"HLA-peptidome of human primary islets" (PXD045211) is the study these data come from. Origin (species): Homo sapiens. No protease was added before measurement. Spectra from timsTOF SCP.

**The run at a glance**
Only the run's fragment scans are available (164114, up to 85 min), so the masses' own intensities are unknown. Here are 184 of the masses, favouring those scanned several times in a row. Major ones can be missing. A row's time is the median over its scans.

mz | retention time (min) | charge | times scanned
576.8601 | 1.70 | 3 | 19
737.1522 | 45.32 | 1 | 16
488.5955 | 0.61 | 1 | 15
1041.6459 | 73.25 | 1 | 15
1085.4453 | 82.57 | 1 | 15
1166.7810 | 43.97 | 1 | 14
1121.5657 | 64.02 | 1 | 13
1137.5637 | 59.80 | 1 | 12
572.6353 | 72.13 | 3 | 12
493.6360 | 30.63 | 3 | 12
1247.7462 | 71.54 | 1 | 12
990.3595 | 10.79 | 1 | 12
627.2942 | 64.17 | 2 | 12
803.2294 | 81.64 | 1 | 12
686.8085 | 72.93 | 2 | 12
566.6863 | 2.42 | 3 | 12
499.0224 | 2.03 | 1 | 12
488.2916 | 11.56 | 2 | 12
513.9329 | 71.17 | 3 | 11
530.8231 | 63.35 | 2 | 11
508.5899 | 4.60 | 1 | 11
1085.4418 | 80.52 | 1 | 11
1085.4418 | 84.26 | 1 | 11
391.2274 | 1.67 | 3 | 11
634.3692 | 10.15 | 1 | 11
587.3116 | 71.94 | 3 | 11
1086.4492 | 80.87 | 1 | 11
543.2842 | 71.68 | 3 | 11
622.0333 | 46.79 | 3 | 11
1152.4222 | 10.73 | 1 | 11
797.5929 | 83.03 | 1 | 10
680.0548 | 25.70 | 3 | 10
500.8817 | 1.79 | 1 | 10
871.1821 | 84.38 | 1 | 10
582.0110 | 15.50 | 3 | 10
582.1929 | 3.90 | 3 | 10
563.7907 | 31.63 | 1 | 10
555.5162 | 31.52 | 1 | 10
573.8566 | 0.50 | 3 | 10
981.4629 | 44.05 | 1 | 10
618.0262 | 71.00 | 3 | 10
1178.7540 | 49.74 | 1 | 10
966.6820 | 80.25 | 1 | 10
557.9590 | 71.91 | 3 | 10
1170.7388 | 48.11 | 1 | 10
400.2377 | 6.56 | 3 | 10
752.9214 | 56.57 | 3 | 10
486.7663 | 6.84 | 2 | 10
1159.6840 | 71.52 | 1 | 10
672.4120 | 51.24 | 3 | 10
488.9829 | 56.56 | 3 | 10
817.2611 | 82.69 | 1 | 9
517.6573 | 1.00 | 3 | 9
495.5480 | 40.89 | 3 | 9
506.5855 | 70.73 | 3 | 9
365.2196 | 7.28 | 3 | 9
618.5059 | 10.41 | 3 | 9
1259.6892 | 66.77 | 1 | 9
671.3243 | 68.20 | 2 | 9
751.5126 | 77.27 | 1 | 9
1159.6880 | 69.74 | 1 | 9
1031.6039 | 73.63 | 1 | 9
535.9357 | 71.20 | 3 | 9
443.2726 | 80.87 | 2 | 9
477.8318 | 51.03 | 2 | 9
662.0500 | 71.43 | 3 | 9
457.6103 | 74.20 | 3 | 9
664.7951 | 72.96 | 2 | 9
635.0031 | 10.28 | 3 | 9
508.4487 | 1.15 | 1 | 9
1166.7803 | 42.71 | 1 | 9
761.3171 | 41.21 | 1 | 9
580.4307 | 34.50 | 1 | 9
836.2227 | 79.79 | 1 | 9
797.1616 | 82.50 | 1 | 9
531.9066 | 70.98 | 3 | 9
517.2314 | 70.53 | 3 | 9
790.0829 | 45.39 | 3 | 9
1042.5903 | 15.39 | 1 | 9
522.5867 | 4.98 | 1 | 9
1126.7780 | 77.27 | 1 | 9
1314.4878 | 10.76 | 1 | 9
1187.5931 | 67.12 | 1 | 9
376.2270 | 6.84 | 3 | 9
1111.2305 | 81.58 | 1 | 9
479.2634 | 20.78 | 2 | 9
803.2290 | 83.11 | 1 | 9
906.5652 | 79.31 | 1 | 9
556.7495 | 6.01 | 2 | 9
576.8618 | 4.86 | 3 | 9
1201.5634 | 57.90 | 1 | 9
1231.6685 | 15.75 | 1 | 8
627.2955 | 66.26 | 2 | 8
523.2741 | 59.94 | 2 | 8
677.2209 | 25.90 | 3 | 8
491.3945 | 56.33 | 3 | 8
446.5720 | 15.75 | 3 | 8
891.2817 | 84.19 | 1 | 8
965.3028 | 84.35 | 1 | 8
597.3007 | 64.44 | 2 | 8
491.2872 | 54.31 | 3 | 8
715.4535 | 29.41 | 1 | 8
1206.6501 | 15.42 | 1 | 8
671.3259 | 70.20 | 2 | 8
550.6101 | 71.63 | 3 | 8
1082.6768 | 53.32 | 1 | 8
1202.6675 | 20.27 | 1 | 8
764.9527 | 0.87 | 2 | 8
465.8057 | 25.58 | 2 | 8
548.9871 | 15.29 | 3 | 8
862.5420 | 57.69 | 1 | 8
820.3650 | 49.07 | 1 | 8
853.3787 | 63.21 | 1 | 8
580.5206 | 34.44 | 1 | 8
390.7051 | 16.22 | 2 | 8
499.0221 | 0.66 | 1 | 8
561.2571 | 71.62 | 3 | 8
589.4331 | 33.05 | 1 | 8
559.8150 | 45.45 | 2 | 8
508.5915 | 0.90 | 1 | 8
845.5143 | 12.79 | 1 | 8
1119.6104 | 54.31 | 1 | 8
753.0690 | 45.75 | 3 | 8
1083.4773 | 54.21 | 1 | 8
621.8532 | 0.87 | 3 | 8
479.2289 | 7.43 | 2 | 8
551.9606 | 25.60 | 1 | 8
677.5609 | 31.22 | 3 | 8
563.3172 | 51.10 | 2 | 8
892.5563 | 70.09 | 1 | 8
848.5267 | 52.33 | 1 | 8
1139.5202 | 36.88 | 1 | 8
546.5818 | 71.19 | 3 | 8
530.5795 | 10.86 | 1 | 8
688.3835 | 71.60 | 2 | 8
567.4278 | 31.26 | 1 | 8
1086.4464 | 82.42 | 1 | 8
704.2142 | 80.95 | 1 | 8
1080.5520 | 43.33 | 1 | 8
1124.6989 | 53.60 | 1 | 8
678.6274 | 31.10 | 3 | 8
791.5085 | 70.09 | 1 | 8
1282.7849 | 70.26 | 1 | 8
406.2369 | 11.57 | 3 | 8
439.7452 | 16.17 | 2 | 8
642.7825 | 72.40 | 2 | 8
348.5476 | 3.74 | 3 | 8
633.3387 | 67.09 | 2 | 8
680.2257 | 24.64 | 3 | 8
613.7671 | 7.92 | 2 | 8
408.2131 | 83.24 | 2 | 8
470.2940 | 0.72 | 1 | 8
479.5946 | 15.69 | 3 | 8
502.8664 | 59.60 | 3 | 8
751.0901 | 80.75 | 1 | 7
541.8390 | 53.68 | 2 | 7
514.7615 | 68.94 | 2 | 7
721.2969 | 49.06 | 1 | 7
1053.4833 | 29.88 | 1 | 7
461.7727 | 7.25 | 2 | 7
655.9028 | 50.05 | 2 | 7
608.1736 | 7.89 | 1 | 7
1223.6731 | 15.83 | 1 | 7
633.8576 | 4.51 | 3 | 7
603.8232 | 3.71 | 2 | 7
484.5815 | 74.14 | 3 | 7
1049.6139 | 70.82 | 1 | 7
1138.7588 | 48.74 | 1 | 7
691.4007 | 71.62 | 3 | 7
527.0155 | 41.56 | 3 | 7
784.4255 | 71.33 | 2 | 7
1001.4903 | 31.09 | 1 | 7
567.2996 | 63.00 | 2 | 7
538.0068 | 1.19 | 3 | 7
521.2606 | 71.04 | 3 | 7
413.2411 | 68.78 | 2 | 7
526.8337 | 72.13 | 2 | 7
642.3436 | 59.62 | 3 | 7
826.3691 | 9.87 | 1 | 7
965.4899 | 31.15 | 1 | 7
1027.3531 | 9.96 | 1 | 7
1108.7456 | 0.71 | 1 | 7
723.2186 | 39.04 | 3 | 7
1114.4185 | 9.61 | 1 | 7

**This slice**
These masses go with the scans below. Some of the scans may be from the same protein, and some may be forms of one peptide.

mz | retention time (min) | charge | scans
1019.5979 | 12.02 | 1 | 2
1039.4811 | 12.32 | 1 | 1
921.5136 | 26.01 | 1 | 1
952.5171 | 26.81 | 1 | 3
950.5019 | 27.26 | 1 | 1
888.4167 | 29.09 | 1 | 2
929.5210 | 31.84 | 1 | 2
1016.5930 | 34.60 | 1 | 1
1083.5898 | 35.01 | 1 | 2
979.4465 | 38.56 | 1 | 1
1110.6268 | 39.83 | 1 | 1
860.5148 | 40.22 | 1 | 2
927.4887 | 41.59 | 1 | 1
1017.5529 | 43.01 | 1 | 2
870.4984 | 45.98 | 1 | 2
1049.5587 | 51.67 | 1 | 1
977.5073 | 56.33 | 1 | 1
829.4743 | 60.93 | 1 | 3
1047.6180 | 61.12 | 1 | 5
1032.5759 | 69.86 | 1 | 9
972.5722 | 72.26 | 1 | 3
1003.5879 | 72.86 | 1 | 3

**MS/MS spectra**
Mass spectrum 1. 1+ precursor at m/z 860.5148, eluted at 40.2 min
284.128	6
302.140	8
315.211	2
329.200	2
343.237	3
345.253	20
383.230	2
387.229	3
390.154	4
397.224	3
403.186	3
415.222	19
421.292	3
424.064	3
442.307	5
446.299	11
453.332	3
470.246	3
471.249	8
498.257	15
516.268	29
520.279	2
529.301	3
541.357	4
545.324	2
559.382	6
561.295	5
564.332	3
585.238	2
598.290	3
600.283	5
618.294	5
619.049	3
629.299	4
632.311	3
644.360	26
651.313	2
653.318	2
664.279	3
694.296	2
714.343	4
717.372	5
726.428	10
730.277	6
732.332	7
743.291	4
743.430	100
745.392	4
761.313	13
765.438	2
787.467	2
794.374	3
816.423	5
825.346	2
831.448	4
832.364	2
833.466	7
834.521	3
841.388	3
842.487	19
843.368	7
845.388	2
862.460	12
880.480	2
Matched peaks: y3 +KVV 345.25 | y4 +T 446.30 | y5 +L 559.38 | b3 +DSV 302.14 | b4 +L 415.22 | b5 +T 516.27 | b6 +K 644.36 | b7 +V 743.43 | b5-H2O 498.26 | a4 387.23 | precursor-H2O 842.49 | int(LTK) 343.24 | int(VLTK) 442.31
Possible identities:
* DSVLTKVV | 0.90
Protein: E3 ubiquitin-protein ligase RNF213 (RNF213, Q63HN8)

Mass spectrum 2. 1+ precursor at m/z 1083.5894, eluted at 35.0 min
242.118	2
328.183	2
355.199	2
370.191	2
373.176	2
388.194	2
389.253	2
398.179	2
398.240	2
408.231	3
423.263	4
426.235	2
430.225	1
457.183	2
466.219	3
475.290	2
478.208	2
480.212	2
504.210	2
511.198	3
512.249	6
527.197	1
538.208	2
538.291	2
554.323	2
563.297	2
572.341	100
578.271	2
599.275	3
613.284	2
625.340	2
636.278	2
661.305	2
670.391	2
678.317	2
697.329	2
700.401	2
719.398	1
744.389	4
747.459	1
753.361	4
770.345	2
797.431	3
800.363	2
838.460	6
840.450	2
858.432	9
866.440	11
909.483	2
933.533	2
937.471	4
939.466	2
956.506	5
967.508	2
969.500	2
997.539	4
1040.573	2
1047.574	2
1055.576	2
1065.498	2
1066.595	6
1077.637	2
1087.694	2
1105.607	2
Matched peaks: y5 475.29 | y6 +P 572.34 | y8 +GD 744.39 | y9 +N 858.43 | b5 512.25 | b8 +PSG 753.36 | b9 +L 866.44 | b10 +A 937.47 | y6-H2O 554.32 | y10-NH3 969.50 | b7-H2O 678.32 | a10 909.48 | int(PSG) 242.12 | int(PSGL) 355.20 | int(PSGLA) 426.24
Possible identities:
* PKNGDPSGLAK | 0.99
Protein: Phosphatidate phosphatase LPIN1 (LPIN1, Q14693)

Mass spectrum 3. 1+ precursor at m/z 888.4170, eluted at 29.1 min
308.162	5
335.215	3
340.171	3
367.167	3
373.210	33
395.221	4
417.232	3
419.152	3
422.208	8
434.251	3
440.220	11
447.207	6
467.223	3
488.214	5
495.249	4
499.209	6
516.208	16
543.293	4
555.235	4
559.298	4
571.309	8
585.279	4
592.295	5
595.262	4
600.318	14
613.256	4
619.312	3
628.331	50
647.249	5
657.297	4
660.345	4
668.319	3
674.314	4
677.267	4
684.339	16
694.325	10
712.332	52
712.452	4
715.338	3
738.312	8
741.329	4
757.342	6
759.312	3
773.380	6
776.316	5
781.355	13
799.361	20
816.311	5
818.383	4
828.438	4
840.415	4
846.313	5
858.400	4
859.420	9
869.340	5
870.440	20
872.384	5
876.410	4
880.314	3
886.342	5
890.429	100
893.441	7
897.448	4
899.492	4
Matched peaks: y4 373.21 | y6 +PT 571.31 | y7 +G 628.33 | b5 516.21 | b6 +P 613.26 | b7 +V 712.33 | b8 +S 799.36 | b6-H2O 595.26 | b7-H2O 694.33 | b8-H2O 781.36 | a5 488.21 | a7 684.34
Possible identities:
* MEGPTPVSA | 0.99
Protein: NADH-ubiquinone oxidoreductase chain 5 (MT-ND5, P03915)

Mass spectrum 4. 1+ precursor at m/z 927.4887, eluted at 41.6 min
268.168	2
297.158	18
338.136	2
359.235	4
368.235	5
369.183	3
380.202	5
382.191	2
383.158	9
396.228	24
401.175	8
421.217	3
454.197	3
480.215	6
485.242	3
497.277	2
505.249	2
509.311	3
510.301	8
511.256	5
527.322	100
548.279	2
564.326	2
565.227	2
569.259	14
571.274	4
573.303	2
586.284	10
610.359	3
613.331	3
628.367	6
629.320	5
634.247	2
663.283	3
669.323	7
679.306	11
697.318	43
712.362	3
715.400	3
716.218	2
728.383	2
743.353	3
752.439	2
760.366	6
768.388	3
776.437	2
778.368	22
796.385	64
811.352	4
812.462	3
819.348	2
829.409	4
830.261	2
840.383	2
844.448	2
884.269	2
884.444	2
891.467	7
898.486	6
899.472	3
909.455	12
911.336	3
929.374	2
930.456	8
Matched peaks: y3 +QVI 359.24 | y5 +PA 527.32 | y6 +T 628.37 | y7 +S 715.40 | y8 +P 812.46 | b4 401.18 | b6 +PA 569.26 | b7 +Q 697.32 | b8 +V 796.39 | y5-NH3 510.30 | y6-H2O 610.36 | b4-H2O 383.16 | b5-H2O 480.22 | b7-H2O 679.31 | b8-H2O 778.37 | a7 669.32 | a8 768.39 | int(PAQ) 297.16 | int(PAQV) 396.23
Possible identities:
* DPSTPAQVI | 0.99
Protein: Phosphatidate phosphatase LPIN1 (LPIN1, Q14693)

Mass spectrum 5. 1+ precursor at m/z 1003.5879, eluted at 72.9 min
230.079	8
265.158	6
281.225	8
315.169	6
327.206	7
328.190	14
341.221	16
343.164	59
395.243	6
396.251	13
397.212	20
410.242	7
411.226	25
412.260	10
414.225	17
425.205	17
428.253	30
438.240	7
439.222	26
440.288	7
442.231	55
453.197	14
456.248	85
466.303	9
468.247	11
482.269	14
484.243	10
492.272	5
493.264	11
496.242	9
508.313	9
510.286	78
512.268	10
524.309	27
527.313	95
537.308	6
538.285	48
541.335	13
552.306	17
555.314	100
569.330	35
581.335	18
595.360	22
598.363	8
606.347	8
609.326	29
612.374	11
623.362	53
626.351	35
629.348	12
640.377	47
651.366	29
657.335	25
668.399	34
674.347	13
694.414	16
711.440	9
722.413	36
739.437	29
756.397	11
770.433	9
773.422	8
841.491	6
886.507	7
Matched peaks: y2 +FV 265.16 | b3 +VLD 328.19 | b4 +N 442.23 | b5 +L 555.31 | b6 +L 668.40 | b7 +A 739.44 | b8 +F 886.51 | y7-H2O 773.42 | b4-NH3 425.21 | b5-H2O 537.31 | b5-NH3 538.29 | b7-NH3 722.41 | a5 527.31 | a7 711.44 | int(NLL) 341.22 | int(LDN) 343.16 | int(NLLA) 412.26 | int(LDNL) 456.25
Possible identities:
* VLDNLLAFV | 0.99
Protein: V-type proton ATPase subunit G 1 (ATP6V1G1, O75348)

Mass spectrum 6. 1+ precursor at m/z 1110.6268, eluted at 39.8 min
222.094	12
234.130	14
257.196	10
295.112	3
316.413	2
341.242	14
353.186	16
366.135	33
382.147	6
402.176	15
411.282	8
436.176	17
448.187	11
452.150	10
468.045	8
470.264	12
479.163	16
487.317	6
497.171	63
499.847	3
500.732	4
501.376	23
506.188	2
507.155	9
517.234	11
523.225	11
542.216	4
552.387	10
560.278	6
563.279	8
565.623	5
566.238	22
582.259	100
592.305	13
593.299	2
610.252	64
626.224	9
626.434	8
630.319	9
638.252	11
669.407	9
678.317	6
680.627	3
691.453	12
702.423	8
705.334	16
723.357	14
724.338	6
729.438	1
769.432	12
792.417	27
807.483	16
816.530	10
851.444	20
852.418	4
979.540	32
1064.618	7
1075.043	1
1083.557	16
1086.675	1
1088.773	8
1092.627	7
Matched peaks: y4 501.38 | y7 +SDL 816.53 | b2 +MY 295.11 | b3 +S 382.15 | b4 +D 497.17 | b5 +L 610.25 | b6 +I 723.36 | b7 +K 851.44 | b8 +K 979.54 | b4-H2O 479.16 | b6-H2O 705.33 | a5 582.26 | precursor-H2O 1092.63 | int(YSD) 366.14
Possible identities:
* MYSDLIKKI | 0.99
Protein: CDK2-associated and cullin domain-containing protein 1 (CACUL1, Q86Y37)

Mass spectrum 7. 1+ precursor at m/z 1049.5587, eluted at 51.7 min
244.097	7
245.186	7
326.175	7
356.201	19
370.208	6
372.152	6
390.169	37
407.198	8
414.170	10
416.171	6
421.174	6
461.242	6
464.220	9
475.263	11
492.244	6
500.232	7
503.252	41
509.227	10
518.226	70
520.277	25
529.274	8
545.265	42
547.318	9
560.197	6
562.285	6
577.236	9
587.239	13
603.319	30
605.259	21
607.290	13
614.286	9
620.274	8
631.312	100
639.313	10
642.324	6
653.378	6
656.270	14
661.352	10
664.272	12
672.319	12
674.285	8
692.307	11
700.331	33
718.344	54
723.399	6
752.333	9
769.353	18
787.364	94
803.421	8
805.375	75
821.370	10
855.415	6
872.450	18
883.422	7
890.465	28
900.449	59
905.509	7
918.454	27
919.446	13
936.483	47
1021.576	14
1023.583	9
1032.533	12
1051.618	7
Matched peaks: y2 +LL 245.19 | y5 +QSS 547.32 | y8 +PYE 936.48 | b4 503.25 | b5 +Q 631.31 | b6 +S 718.34 | b7 +S 805.38 | b8 +L 918.45 | y8-NH3 919.45 | b5-NH3 614.29 | b6-H2O 700.33 | b7-H2O 787.36 | b8-H2O 900.45 | a4 475.26 | a5 603.32 | a8 890.47 | precursor-NH3 1032.53 | int(PYE-H2O) 372.15 | int(PYE) 390.17 | int(YEQ) 421.17 | int(PYEQ) 518.23 | int(PYEQS) 605.26
Possible identities:
* LPYEQSSLL | 0.99
Protein: WASH complex subunit 4 (WASHC4, Q2M389)

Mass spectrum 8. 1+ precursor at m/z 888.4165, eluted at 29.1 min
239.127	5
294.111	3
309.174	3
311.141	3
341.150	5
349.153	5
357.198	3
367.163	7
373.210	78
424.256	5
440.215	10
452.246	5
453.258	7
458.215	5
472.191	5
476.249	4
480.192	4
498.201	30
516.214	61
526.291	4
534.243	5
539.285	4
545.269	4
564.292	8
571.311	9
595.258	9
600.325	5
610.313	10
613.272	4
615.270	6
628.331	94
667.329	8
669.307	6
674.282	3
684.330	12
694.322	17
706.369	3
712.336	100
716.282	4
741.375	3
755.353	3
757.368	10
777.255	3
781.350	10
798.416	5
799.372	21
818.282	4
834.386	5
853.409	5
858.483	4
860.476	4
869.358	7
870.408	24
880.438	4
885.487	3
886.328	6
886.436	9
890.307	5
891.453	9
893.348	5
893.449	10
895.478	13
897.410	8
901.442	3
The same precursor as scan 3 and at about the same time. Shared peaks include that scan's b5, b7, b8, y4, y6 and y7.
Matched peaks: y4 373.21 | y6 +PT 571.31 | y7 +G 628.33 | y8 +E 757.37 | b5 516.21 | b6 +P 613.27 | b7 +V 712.34 | b8 +S 799.37 | b5-H2O 498.20 | b6-H2O 595.26 | b7-H2O 694.32 | b8-H2O 781.35 | precursor-H2O 870.41
Possible identities:
* MEGPTPVSA | 0.99
Protein: NADH-ubiquinone oxidoreductase chain 5 (MT-ND5, P03915)

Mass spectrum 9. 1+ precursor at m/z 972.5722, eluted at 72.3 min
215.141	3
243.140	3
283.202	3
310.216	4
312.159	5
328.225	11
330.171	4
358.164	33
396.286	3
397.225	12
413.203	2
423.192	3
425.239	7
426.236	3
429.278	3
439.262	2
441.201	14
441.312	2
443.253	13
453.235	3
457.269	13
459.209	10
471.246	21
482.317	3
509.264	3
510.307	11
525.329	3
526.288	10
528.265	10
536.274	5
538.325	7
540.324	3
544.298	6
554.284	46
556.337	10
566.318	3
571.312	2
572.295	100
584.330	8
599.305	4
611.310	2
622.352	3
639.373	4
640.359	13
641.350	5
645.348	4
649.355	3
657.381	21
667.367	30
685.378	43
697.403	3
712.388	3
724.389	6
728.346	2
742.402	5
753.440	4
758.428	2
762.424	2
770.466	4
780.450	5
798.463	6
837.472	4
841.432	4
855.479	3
Matched peaks: y6 645.35 | y7 +I 758.43 | b2 +TL 215.14 | b3 +I 328.23 | b4 +E 457.27 | b5 +D 572.30 | b6 +I 685.38 | b7 +L 798.46 | b8 +G 855.48 | b4-H2O 439.26 | b5-H2O 554.28 | b6-H2O 667.37 | b7-H2O 780.45 | b8-H2O 837.47 | a4 429.28 | a5 544.30 | a6 657.38 | a7 770.47 | int(IED) 358.16 | int(LIED) 471.25
Possible identities:
* TLIEDILGV | 0.99
Protein: Short transient receptor potential channel 4-associated protein (TRPC4AP, Q8TEL6)

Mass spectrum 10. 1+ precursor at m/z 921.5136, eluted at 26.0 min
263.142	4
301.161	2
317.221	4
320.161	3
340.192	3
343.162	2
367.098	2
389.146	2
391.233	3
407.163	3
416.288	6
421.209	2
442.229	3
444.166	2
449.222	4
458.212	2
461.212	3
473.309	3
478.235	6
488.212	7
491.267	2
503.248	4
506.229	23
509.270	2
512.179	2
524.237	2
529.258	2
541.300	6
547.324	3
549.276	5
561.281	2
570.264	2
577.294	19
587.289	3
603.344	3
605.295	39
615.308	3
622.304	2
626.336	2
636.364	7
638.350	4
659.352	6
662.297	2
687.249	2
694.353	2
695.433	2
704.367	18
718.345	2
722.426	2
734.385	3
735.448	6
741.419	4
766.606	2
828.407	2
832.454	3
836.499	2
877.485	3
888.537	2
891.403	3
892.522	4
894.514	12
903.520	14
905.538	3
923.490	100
Matched peaks: y3 +VKA 317.22 | y4 +V 416.29 | y5 +G 473.31 | y6 +Y 636.36 | y7 +V 735.45 | b5 506.23 | b6 +V 605.30 | b7 +V 704.37 | b8 +K 832.45 | b5-H2O 488.21 | b6-H2O 587.29 | a5 478.24 | a6 577.29 | precursor-H2O 903.52 | int(VYG) 320.16
Possible identities:
* GEVYGVVKA | 0.99
Protein: Adenylosuccinate synthetase isozyme 2 (ADSS2, P30520)

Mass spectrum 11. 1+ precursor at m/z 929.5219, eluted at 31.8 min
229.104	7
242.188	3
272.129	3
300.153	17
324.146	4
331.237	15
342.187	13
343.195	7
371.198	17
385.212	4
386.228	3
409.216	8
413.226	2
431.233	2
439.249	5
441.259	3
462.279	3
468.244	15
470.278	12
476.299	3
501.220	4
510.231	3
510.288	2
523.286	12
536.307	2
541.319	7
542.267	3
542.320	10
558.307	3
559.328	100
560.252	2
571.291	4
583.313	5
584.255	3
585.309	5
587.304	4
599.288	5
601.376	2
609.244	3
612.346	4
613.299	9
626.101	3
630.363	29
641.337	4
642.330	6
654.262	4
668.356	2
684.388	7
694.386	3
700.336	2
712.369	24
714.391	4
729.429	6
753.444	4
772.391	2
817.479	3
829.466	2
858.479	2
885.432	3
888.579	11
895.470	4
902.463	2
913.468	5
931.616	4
Matched peaks: y3 +LKA 331.24 | y4 +M 462.28 | y5 +P 559.33 | y6 +A 630.36 | y7 +V 729.43 | y8 +E 858.48 | b3 +AEV 300.15 | b4 +A 371.20 | b5 +P 468.24 | b6 +M 599.29 | b7 +L 712.37 | a4 343.20 | a6 571.29 | int(PM) 229.10 | int(LK) 242.19 | int(PML) 342.19 | int(APML) 413.23 | int(PMLK) 470.28
Possible identities:
* AEVAPMLKA | 0.99
Protein: Kelch-like protein 21 (KLHL21, Q9UJP4)

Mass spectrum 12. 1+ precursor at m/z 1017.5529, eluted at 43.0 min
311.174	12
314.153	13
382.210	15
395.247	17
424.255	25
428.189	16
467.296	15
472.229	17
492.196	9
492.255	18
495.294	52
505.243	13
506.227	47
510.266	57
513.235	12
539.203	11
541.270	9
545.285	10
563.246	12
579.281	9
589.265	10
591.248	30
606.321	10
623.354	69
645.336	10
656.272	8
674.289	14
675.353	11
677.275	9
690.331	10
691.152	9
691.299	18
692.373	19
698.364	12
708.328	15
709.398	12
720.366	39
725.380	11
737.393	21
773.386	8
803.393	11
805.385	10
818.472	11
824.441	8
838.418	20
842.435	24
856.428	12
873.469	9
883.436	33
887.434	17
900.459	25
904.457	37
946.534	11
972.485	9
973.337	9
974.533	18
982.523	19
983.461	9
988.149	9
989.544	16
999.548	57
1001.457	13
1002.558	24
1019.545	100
Matched peaks: y6 708.33 | y8 +PV 904.46 | b4 424.26 | b5 +A 495.29 | b6 +Q 623.35 | b7 +N 737.39 | b8 +Y 900.46 | y4-H2O 505.24 | y4-NH3 506.23 | y6-NH3 691.30 | y8-NH3 887.43 | b6-NH3 606.32 | b7-NH3 720.37 | b8-NH3 883.44 | a5 467.30 | a7 709.40 | int(PVN) 311.17 | int(PVNA) 382.21 | int(NAQN) 428.19 | int(PVNAQ) 510.27
Possible identities:
* LPVNAQNYV | 0.99
Protein: Adenylosuccinate synthetase isozyme 2 (ADSS2, P30520)

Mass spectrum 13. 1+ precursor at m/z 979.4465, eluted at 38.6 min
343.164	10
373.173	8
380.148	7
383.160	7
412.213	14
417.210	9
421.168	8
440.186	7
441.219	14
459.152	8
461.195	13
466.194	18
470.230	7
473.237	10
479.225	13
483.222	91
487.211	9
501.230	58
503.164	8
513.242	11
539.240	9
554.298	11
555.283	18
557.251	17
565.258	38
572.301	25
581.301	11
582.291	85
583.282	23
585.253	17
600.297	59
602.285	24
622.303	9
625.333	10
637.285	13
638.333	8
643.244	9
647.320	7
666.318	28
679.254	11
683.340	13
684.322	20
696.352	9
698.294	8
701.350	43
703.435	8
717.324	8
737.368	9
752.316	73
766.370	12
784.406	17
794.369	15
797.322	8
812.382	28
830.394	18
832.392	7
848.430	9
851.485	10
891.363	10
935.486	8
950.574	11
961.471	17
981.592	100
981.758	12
Matched peaks: y3 +TEM 380.15 | y4 +V 479.23 | y6 +GT 637.29 | y7 +D 752.32 | b3 +NLD 343.16 | b5 +GT 501.23 | b6 +V 600.30 | b7 +T 701.35 | b8 +E 830.39 | y4-H2O 461.20 | b4-NH3 383.16 | b5-H2O 483.22 | b6-H2O 582.29 | b6-NH3 583.28 | b7-H2O 683.34 | b7-NH3 684.32 | b8-H2O 812.38 | a5 473.24 | a6 572.30 | int(DGTV) 373.17
Possible identities:
* NLDGTVTEM | 0.95
Protein: E3 ubiquitin-protein ligase RNF213 (RNF213, Q63HN8)

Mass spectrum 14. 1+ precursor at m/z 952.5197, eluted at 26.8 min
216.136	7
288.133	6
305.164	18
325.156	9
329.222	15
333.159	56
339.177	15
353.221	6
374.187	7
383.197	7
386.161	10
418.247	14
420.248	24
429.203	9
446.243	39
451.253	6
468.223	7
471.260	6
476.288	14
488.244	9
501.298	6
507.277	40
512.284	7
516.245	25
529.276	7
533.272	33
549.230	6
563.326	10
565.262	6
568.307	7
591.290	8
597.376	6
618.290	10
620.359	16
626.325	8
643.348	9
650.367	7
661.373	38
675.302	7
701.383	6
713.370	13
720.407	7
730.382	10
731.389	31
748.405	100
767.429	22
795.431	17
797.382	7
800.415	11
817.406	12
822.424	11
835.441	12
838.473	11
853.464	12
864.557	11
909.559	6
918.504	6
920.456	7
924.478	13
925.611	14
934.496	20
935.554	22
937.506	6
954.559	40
Matched peaks: y4 420.25 | y5 +S 507.28 | y6 +L 620.36 | y7 +F 767.43 | y8 +A 838.47 | b3 +NAF 333.16 | b4 +L 446.24 | b5 +S 533.27 | b6 +K 661.37 | b7 +S 748.41 | b8 +S 835.44 | b5-NH3 516.25 | b7-H2O 730.38 | b7-NH3 731.39 | a3 305.16 | a4 418.25 | a7 720.41 | precursor-H2O 934.50 | int(SK) 216.14 | int(LSK) 329.22 | int(FLSK) 476.29
Possible identities:
* NAFLSKSSV | 0.99
Protein: E3 ubiquitin-protein ligase RNF213 (RNF213, Q63HN8)

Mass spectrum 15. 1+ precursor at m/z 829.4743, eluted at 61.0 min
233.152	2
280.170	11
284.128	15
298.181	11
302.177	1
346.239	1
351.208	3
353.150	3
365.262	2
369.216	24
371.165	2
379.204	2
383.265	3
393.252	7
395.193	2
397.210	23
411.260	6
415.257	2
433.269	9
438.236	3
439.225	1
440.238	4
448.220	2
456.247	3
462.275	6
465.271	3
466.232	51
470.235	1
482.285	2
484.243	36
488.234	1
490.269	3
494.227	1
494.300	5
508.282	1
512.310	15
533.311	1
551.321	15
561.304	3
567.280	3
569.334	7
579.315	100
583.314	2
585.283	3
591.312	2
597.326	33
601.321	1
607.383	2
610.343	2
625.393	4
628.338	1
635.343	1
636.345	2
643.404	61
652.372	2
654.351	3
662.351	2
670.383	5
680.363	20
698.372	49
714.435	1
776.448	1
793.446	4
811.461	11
Matched peaks: y2 +TL 233.15 | y3 +I 346.24 | y4 +S 433.27 | y6 +PI 643.40 | y7 +A 714.44 | b3 +DAP 284.13 | b4 +I 397.21 | b5 +S 484.24 | b6 +I 597.33 | b7 +T 698.37 | y4-H2O 415.26 | y6-H2O 625.39 | b4-H2O 379.20 | b5-H2O 466.23 | b6-H2O 579.32 | b7-H2O 680.36 | a4 369.22 | a5 456.25 | a6 569.33 | a7 670.38 | precursor-H2O 811.46 | int(PIS-H2O) 280.17 | int(PIS) 298.18 | int(SIT) 302.18 | int(PISI) 411.26 | int(PISIT) 512.31
Possible identities:
* DAPISITL | 0.95
Protein: Amine oxidase [flavin-containing] A (MAOA, P21397)

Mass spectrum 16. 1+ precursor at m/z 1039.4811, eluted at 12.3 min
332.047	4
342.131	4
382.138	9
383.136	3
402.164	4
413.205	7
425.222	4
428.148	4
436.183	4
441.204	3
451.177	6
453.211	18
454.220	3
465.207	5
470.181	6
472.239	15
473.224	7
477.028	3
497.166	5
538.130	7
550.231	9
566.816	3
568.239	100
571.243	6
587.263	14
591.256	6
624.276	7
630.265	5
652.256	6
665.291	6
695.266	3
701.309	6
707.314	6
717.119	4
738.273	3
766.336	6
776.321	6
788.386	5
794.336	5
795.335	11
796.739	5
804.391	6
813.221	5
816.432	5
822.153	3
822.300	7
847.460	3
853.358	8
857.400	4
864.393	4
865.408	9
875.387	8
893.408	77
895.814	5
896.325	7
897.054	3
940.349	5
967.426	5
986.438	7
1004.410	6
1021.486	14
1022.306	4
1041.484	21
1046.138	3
Matched peaks: y4 472.24 | y5 +D 587.26 | y7 +HE 853.36 | b4 453.21 | b5 +D 568.24 | b6 +P 665.29 | b7 +E 794.34 | b8 +V 893.41 | y4-H2O 454.22 | b5-H2O 550.23 | b7-H2O 776.32 | b8-H2O 875.39 | a4 425.22 | a7 766.34 | a8 865.41 | precursor-H2O 1021.49 | int(EDP) 342.13 | int(HED) 382.14 | int(DPEV) 441.20 | int(HED) isotope 383.14
Possible identities:
* VSHEDPEVQ | 0.99
Protein: Immunoglobulin heavy constant gamma 3 (IGHG3, P01860) (or a close relative)

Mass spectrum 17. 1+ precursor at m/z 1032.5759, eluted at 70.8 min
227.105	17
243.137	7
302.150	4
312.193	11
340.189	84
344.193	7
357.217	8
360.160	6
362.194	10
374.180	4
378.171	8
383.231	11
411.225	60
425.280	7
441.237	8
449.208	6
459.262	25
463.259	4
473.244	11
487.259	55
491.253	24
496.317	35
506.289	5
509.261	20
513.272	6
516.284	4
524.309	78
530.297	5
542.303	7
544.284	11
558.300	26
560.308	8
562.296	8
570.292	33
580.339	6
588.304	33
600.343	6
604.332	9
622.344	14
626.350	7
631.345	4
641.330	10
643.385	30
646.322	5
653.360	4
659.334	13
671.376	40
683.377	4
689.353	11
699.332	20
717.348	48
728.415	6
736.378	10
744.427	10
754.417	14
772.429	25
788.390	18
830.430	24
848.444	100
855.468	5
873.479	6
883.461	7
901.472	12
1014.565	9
Matched peaks: y3 +TEL 362.19 | y4 +F 509.26 | y5 +I 622.34 | y7 +PE 848.44 | b4 411.23 | b5 +I 524.31 | b6 +F 671.38 | b7 +T 772.43 | b8 +E 901.47 | y2-H2O 243.14 | y4-H2O 491.25 | y5-H2O 604.33 | y7-H2O 830.43 | b6-H2O 653.36 | b7-H2O 754.42 | b8-H2O 883.46 | a4 383.23 | a5 496.32 | a6 643.39 | a7 744.43 | a8 873.48 | precursor-H2O 1014.57 | int(PE) 227.11 | int(LPE) 340.19 | int(FTE-H2O) 360.16 | int(FTE) 378.17 | int(PEIF) 487.26 | int(PEIFT) 588.30 | int(PEIFTE) 717.35
Possible identities:
* ALPEIFTEL | 0.99
Protein: Eukaryotic translation initiation factor 2 subunit 3B (EIF2S3B, Q2VIR3) (or a close relative)

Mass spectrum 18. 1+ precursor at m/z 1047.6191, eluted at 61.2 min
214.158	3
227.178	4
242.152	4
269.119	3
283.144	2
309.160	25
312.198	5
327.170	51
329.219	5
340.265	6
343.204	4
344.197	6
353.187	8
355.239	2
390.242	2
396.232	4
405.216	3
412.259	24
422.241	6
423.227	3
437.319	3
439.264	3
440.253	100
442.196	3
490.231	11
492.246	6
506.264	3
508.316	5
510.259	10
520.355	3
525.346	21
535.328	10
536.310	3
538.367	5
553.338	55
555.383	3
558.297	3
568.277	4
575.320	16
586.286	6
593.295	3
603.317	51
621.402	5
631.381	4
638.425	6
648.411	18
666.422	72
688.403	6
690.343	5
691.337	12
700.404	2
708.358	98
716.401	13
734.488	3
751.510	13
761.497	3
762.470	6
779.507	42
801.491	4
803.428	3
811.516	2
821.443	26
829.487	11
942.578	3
Matched peaks: y2 +YS 269.12 | y4 +QI 510.26 | y6 +PT 708.36 | y7 +L 821.44 | b2 +LL 227.18 | b3 +L 340.27 | b4 +P 437.32 | b5 +T 538.37 | b6 +Q 666.42 | b7 +I 779.51 | b8 +Y 942.58 | y4-H2O 492.25 | y5-H2O 593.30 | y6-H2O 690.34 | y6-NH3 691.34 | y7-H2O 803.43 | b5-H2O 520.36 | b6-H2O 648.41 | b7-H2O 761.50 | b7-NH3 762.47 | a6 638.43 | a7 751.51 | int(PTQ-H2O) 309.16 | int(LPT) 312.20 | int(PTQ) 327.17 | int(TQI) 343.20 | int(QIY) 405.22 | int(LPTQ) 440.25 | int(TQIY) 506.26 | int(PTQIY) 603.32
Possible identities:
* LLLPTQIYS | 0.99
Protein: Signal transducer CD24 (CD24, P25063)

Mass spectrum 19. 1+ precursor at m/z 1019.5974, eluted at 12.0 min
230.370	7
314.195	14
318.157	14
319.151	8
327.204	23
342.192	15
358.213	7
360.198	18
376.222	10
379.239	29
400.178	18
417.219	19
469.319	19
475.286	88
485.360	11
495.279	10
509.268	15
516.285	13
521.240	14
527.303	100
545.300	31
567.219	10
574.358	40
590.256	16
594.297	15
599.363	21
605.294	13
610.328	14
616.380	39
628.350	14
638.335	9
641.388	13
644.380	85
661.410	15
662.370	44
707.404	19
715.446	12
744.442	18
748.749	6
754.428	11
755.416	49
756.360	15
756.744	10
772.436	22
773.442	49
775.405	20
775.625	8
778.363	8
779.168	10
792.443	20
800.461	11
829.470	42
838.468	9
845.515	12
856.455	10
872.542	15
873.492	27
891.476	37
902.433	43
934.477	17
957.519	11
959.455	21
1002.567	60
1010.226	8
Matched peaks: y3 +QTK 376.22 | y4 +V 475.29 | y5 +V 574.36 | y6 +S 661.41 | y7 +M 792.44 | y8 +V 891.48 | b5 545.30 | b6 +V 644.38 | b7 +Q 772.44 | b8 +T 873.49 | y3-H2O 358.21 | y7-NH3 775.41 | b5-H2O 527.30 | b7-H2O 754.43 | b7-NH3 755.42 | b8-NH3 856.46 | a6 616.38 | a7 744.44 | precursor-NH3 1002.57 | int(VVQ) 327.20 | int(VMSV) 417.22
Possible identities:
* KVMSVVQTK | 0.99
Protein: Host cell factor 1 (HCFC1, P51610)

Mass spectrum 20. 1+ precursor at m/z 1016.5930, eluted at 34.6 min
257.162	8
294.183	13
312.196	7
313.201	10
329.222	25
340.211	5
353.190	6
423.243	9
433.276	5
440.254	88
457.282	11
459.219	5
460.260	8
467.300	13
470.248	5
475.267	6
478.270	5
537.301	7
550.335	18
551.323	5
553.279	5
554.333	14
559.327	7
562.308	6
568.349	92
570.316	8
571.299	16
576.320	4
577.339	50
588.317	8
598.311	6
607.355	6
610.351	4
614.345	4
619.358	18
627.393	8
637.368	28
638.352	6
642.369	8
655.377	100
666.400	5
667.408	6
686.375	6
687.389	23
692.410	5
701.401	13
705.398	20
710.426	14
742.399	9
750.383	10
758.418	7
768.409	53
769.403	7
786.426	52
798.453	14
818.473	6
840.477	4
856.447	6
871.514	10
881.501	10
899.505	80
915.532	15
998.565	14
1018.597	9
Matched peaks: y5 577.34 | y6 +Q 705.40 | y7 +L 818.47 | y8 +P 915.53 | b3 +TPL 312.20 | b4 +Q 440.25 | b5 +K 568.35 | b6 +S 655.38 | b7 +M 786.43 | b8 +I 899.51 | y5-H2O 559.33 | y6-H2O 687.39 | b5-H2O 550.34 | b5-NH3 551.32 | b6-H2O 637.37 | b6-NH3 638.35 | b7-H2O 768.41 | b7-NH3 769.40 | b8-H2O 881.50 | a6 627.39 | a7 758.42 | a8 871.51 | precursor-H2O 998.57 | int(QK) 257.16 | int(LQKS) 457.28 | int(KSMI) 460.26 | int(PLQK) 467.30 | int(PLQKS) 554.33
Possible identities:
* TPLQKSMIV | 0.99
Protein: Phospholipid-transporting ATPase VB (ATP10B, O94823)

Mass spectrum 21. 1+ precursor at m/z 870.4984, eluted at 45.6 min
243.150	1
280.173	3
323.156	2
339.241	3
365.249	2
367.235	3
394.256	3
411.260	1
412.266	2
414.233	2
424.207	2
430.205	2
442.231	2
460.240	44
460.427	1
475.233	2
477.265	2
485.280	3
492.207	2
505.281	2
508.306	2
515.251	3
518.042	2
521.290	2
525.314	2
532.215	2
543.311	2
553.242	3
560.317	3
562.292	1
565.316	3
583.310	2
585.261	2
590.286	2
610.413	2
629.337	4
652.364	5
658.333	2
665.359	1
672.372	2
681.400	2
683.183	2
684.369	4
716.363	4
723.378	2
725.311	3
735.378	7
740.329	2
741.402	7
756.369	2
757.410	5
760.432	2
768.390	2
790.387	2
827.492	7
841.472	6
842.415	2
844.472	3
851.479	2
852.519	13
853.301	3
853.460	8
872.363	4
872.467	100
Matched peaks: y5 460.24 | y8 +PTV 757.41 | b4 411.26 | b5 +P 508.31 | b7 +GS 652.36 | y5-H2O 442.23 | precursor-NH3 853.46
Possible identities:
* LPTVPGSSI | 0.90
Protein: Host cell factor 1 (HCFC1, P51610)

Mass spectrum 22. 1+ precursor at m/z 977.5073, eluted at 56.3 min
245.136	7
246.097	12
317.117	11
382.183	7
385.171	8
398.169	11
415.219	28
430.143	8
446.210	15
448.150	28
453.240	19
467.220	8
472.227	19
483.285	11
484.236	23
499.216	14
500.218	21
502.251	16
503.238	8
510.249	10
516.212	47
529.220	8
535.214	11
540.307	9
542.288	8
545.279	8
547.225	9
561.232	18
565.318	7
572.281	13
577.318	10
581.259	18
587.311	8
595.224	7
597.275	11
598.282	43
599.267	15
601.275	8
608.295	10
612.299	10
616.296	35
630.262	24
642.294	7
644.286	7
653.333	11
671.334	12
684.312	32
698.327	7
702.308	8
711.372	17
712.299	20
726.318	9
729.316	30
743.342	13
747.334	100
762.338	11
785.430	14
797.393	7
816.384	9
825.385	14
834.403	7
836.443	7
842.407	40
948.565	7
Matched peaks: b4 415.22 | b5 +S 502.25 | b6 +N 616.30 | b7 +M 747.33 | y5-H2O 545.28 | b5-H2O 484.24 | b6-H2O 598.28 | b6-NH3 599.27 | b7-H2O 729.32 | b8-H2O 842.41 | int(SNML) 446.21 | int(DSNM) 448.15
Possible identities:
* SLVDSNMLV | 0.99
Protein: Short transient receptor potential channel 4-associated protein (TRPC4AP, Q8TEL6)

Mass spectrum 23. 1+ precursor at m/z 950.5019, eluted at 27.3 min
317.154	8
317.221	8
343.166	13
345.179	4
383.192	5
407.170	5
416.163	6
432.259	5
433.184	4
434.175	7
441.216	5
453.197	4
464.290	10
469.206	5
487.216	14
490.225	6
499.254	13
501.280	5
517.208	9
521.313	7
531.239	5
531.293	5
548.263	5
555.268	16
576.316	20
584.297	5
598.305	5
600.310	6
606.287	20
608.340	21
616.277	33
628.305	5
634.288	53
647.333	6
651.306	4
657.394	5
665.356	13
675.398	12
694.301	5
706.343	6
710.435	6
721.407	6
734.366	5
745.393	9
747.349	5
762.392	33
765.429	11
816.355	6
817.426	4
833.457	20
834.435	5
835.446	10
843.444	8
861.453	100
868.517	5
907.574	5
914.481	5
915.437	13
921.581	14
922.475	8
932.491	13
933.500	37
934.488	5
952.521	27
Matched peaks: y3 +KVA 317.22 | y4 +F 464.29 | y5 +G 521.31 | y6 +S 608.34 | y7 +G 665.36 | b4 343.17 | b6 +SG 487.22 | b7 +F 634.29 | b8 +K 762.39 | b9 +V 861.45 | b6-H2O 469.21 | b7-H2O 616.28 | b9-H2O 843.44 | a7 606.29 | a9 833.46 | precursor-H2O 932.49 | int(GFKV) 432.26
Possible identities:
* GEVGSGFKVA | 0.99
Protein: Very long-chain specific acyl-CoA dehydrogenase, mitochondrial (ACADVL, P49748)

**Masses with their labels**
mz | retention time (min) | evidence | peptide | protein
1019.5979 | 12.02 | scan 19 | KVMSVVQTK | HCFC1
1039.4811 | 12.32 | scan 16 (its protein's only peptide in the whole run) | VSHEDPEVQ | IGHG3 (or a close relative) (rests on one peptide)
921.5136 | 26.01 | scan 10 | GEVYGVVKA | ADSS2
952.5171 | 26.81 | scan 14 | NAFLSKSSV | RNF213
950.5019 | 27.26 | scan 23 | GEVGSGFKVA | ACADVL
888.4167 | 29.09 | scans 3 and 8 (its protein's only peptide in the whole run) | MEGPTPVSA | MT-ND5 (rests on one peptide)
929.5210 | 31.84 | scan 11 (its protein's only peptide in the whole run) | AEVAPMLKA | KLHL21 (rests on one peptide)
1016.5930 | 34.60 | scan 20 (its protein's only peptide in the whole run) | TPLQKSMIV | ATP10B (rests on one peptide)
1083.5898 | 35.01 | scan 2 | PKNGDPSGLAK | LPIN1
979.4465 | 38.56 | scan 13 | NLDGTVTEM | RNF213
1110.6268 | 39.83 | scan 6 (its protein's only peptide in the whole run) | MYSDLIKKI | CACUL1 (rests on one peptide)
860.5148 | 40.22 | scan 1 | DSVLTKVV | RNF213
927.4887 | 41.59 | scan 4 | DPSTPAQVI | LPIN1
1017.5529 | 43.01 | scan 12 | LPVNAQNYV | ADSS2
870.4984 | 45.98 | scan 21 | LPTVPGSSI | HCFC1
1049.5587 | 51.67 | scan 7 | LPYEQSSLL | WASHC4
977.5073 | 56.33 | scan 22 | SLVDSNMLV | TRPC4AP
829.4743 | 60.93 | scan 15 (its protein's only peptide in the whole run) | DAPISITL | MAOA (rests on one peptide)
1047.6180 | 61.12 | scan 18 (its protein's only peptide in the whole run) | LLLPTQIYS | CD24 (rests on one peptide)
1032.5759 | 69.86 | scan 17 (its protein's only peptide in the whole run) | ALPEIFTEL | EIF2S3B (or a close relative) (rests on one peptide)
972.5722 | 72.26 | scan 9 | TLIEDILGV | TRPC4AP
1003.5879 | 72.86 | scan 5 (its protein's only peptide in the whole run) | VLDNLLAFV | ATP6V1G1 (rests on one peptide)

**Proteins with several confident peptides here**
- Scans 1, 13 and 14: 3 peptides of E3 ubiquitin-protein ligase RNF213 (RNF213, Q63HN8). These scans cover residues 1086-1093, 2663-2671 and 4438-4446 of its 5207 residues.
- Scans 2 and 4: 2 peptides of Phosphatidate phosphatase LPIN1 (LPIN1, Q14693). These scans cover residues 132-140 and 415-425 of its 890 residues.
- Scans 9 and 22: 2 peptides of Short transient receptor potential channel 4-associated protein (TRPC4AP, Q8TEL6). These scans cover residues 209-217 and 620-628 of its 797 residues.
- Scans 10 and 12: 2 peptides of Adenylosuccinate synthetase isozyme 2 (ADSS2, P30520). These scans cover residues 291-299 and 421-429 of its 456 residues.
- Scans 19 and 21: 2 peptides of Host cell factor 1 (HCFC1, P51610). These scans cover residues 464-472 and 682-690 of its 2035 residues.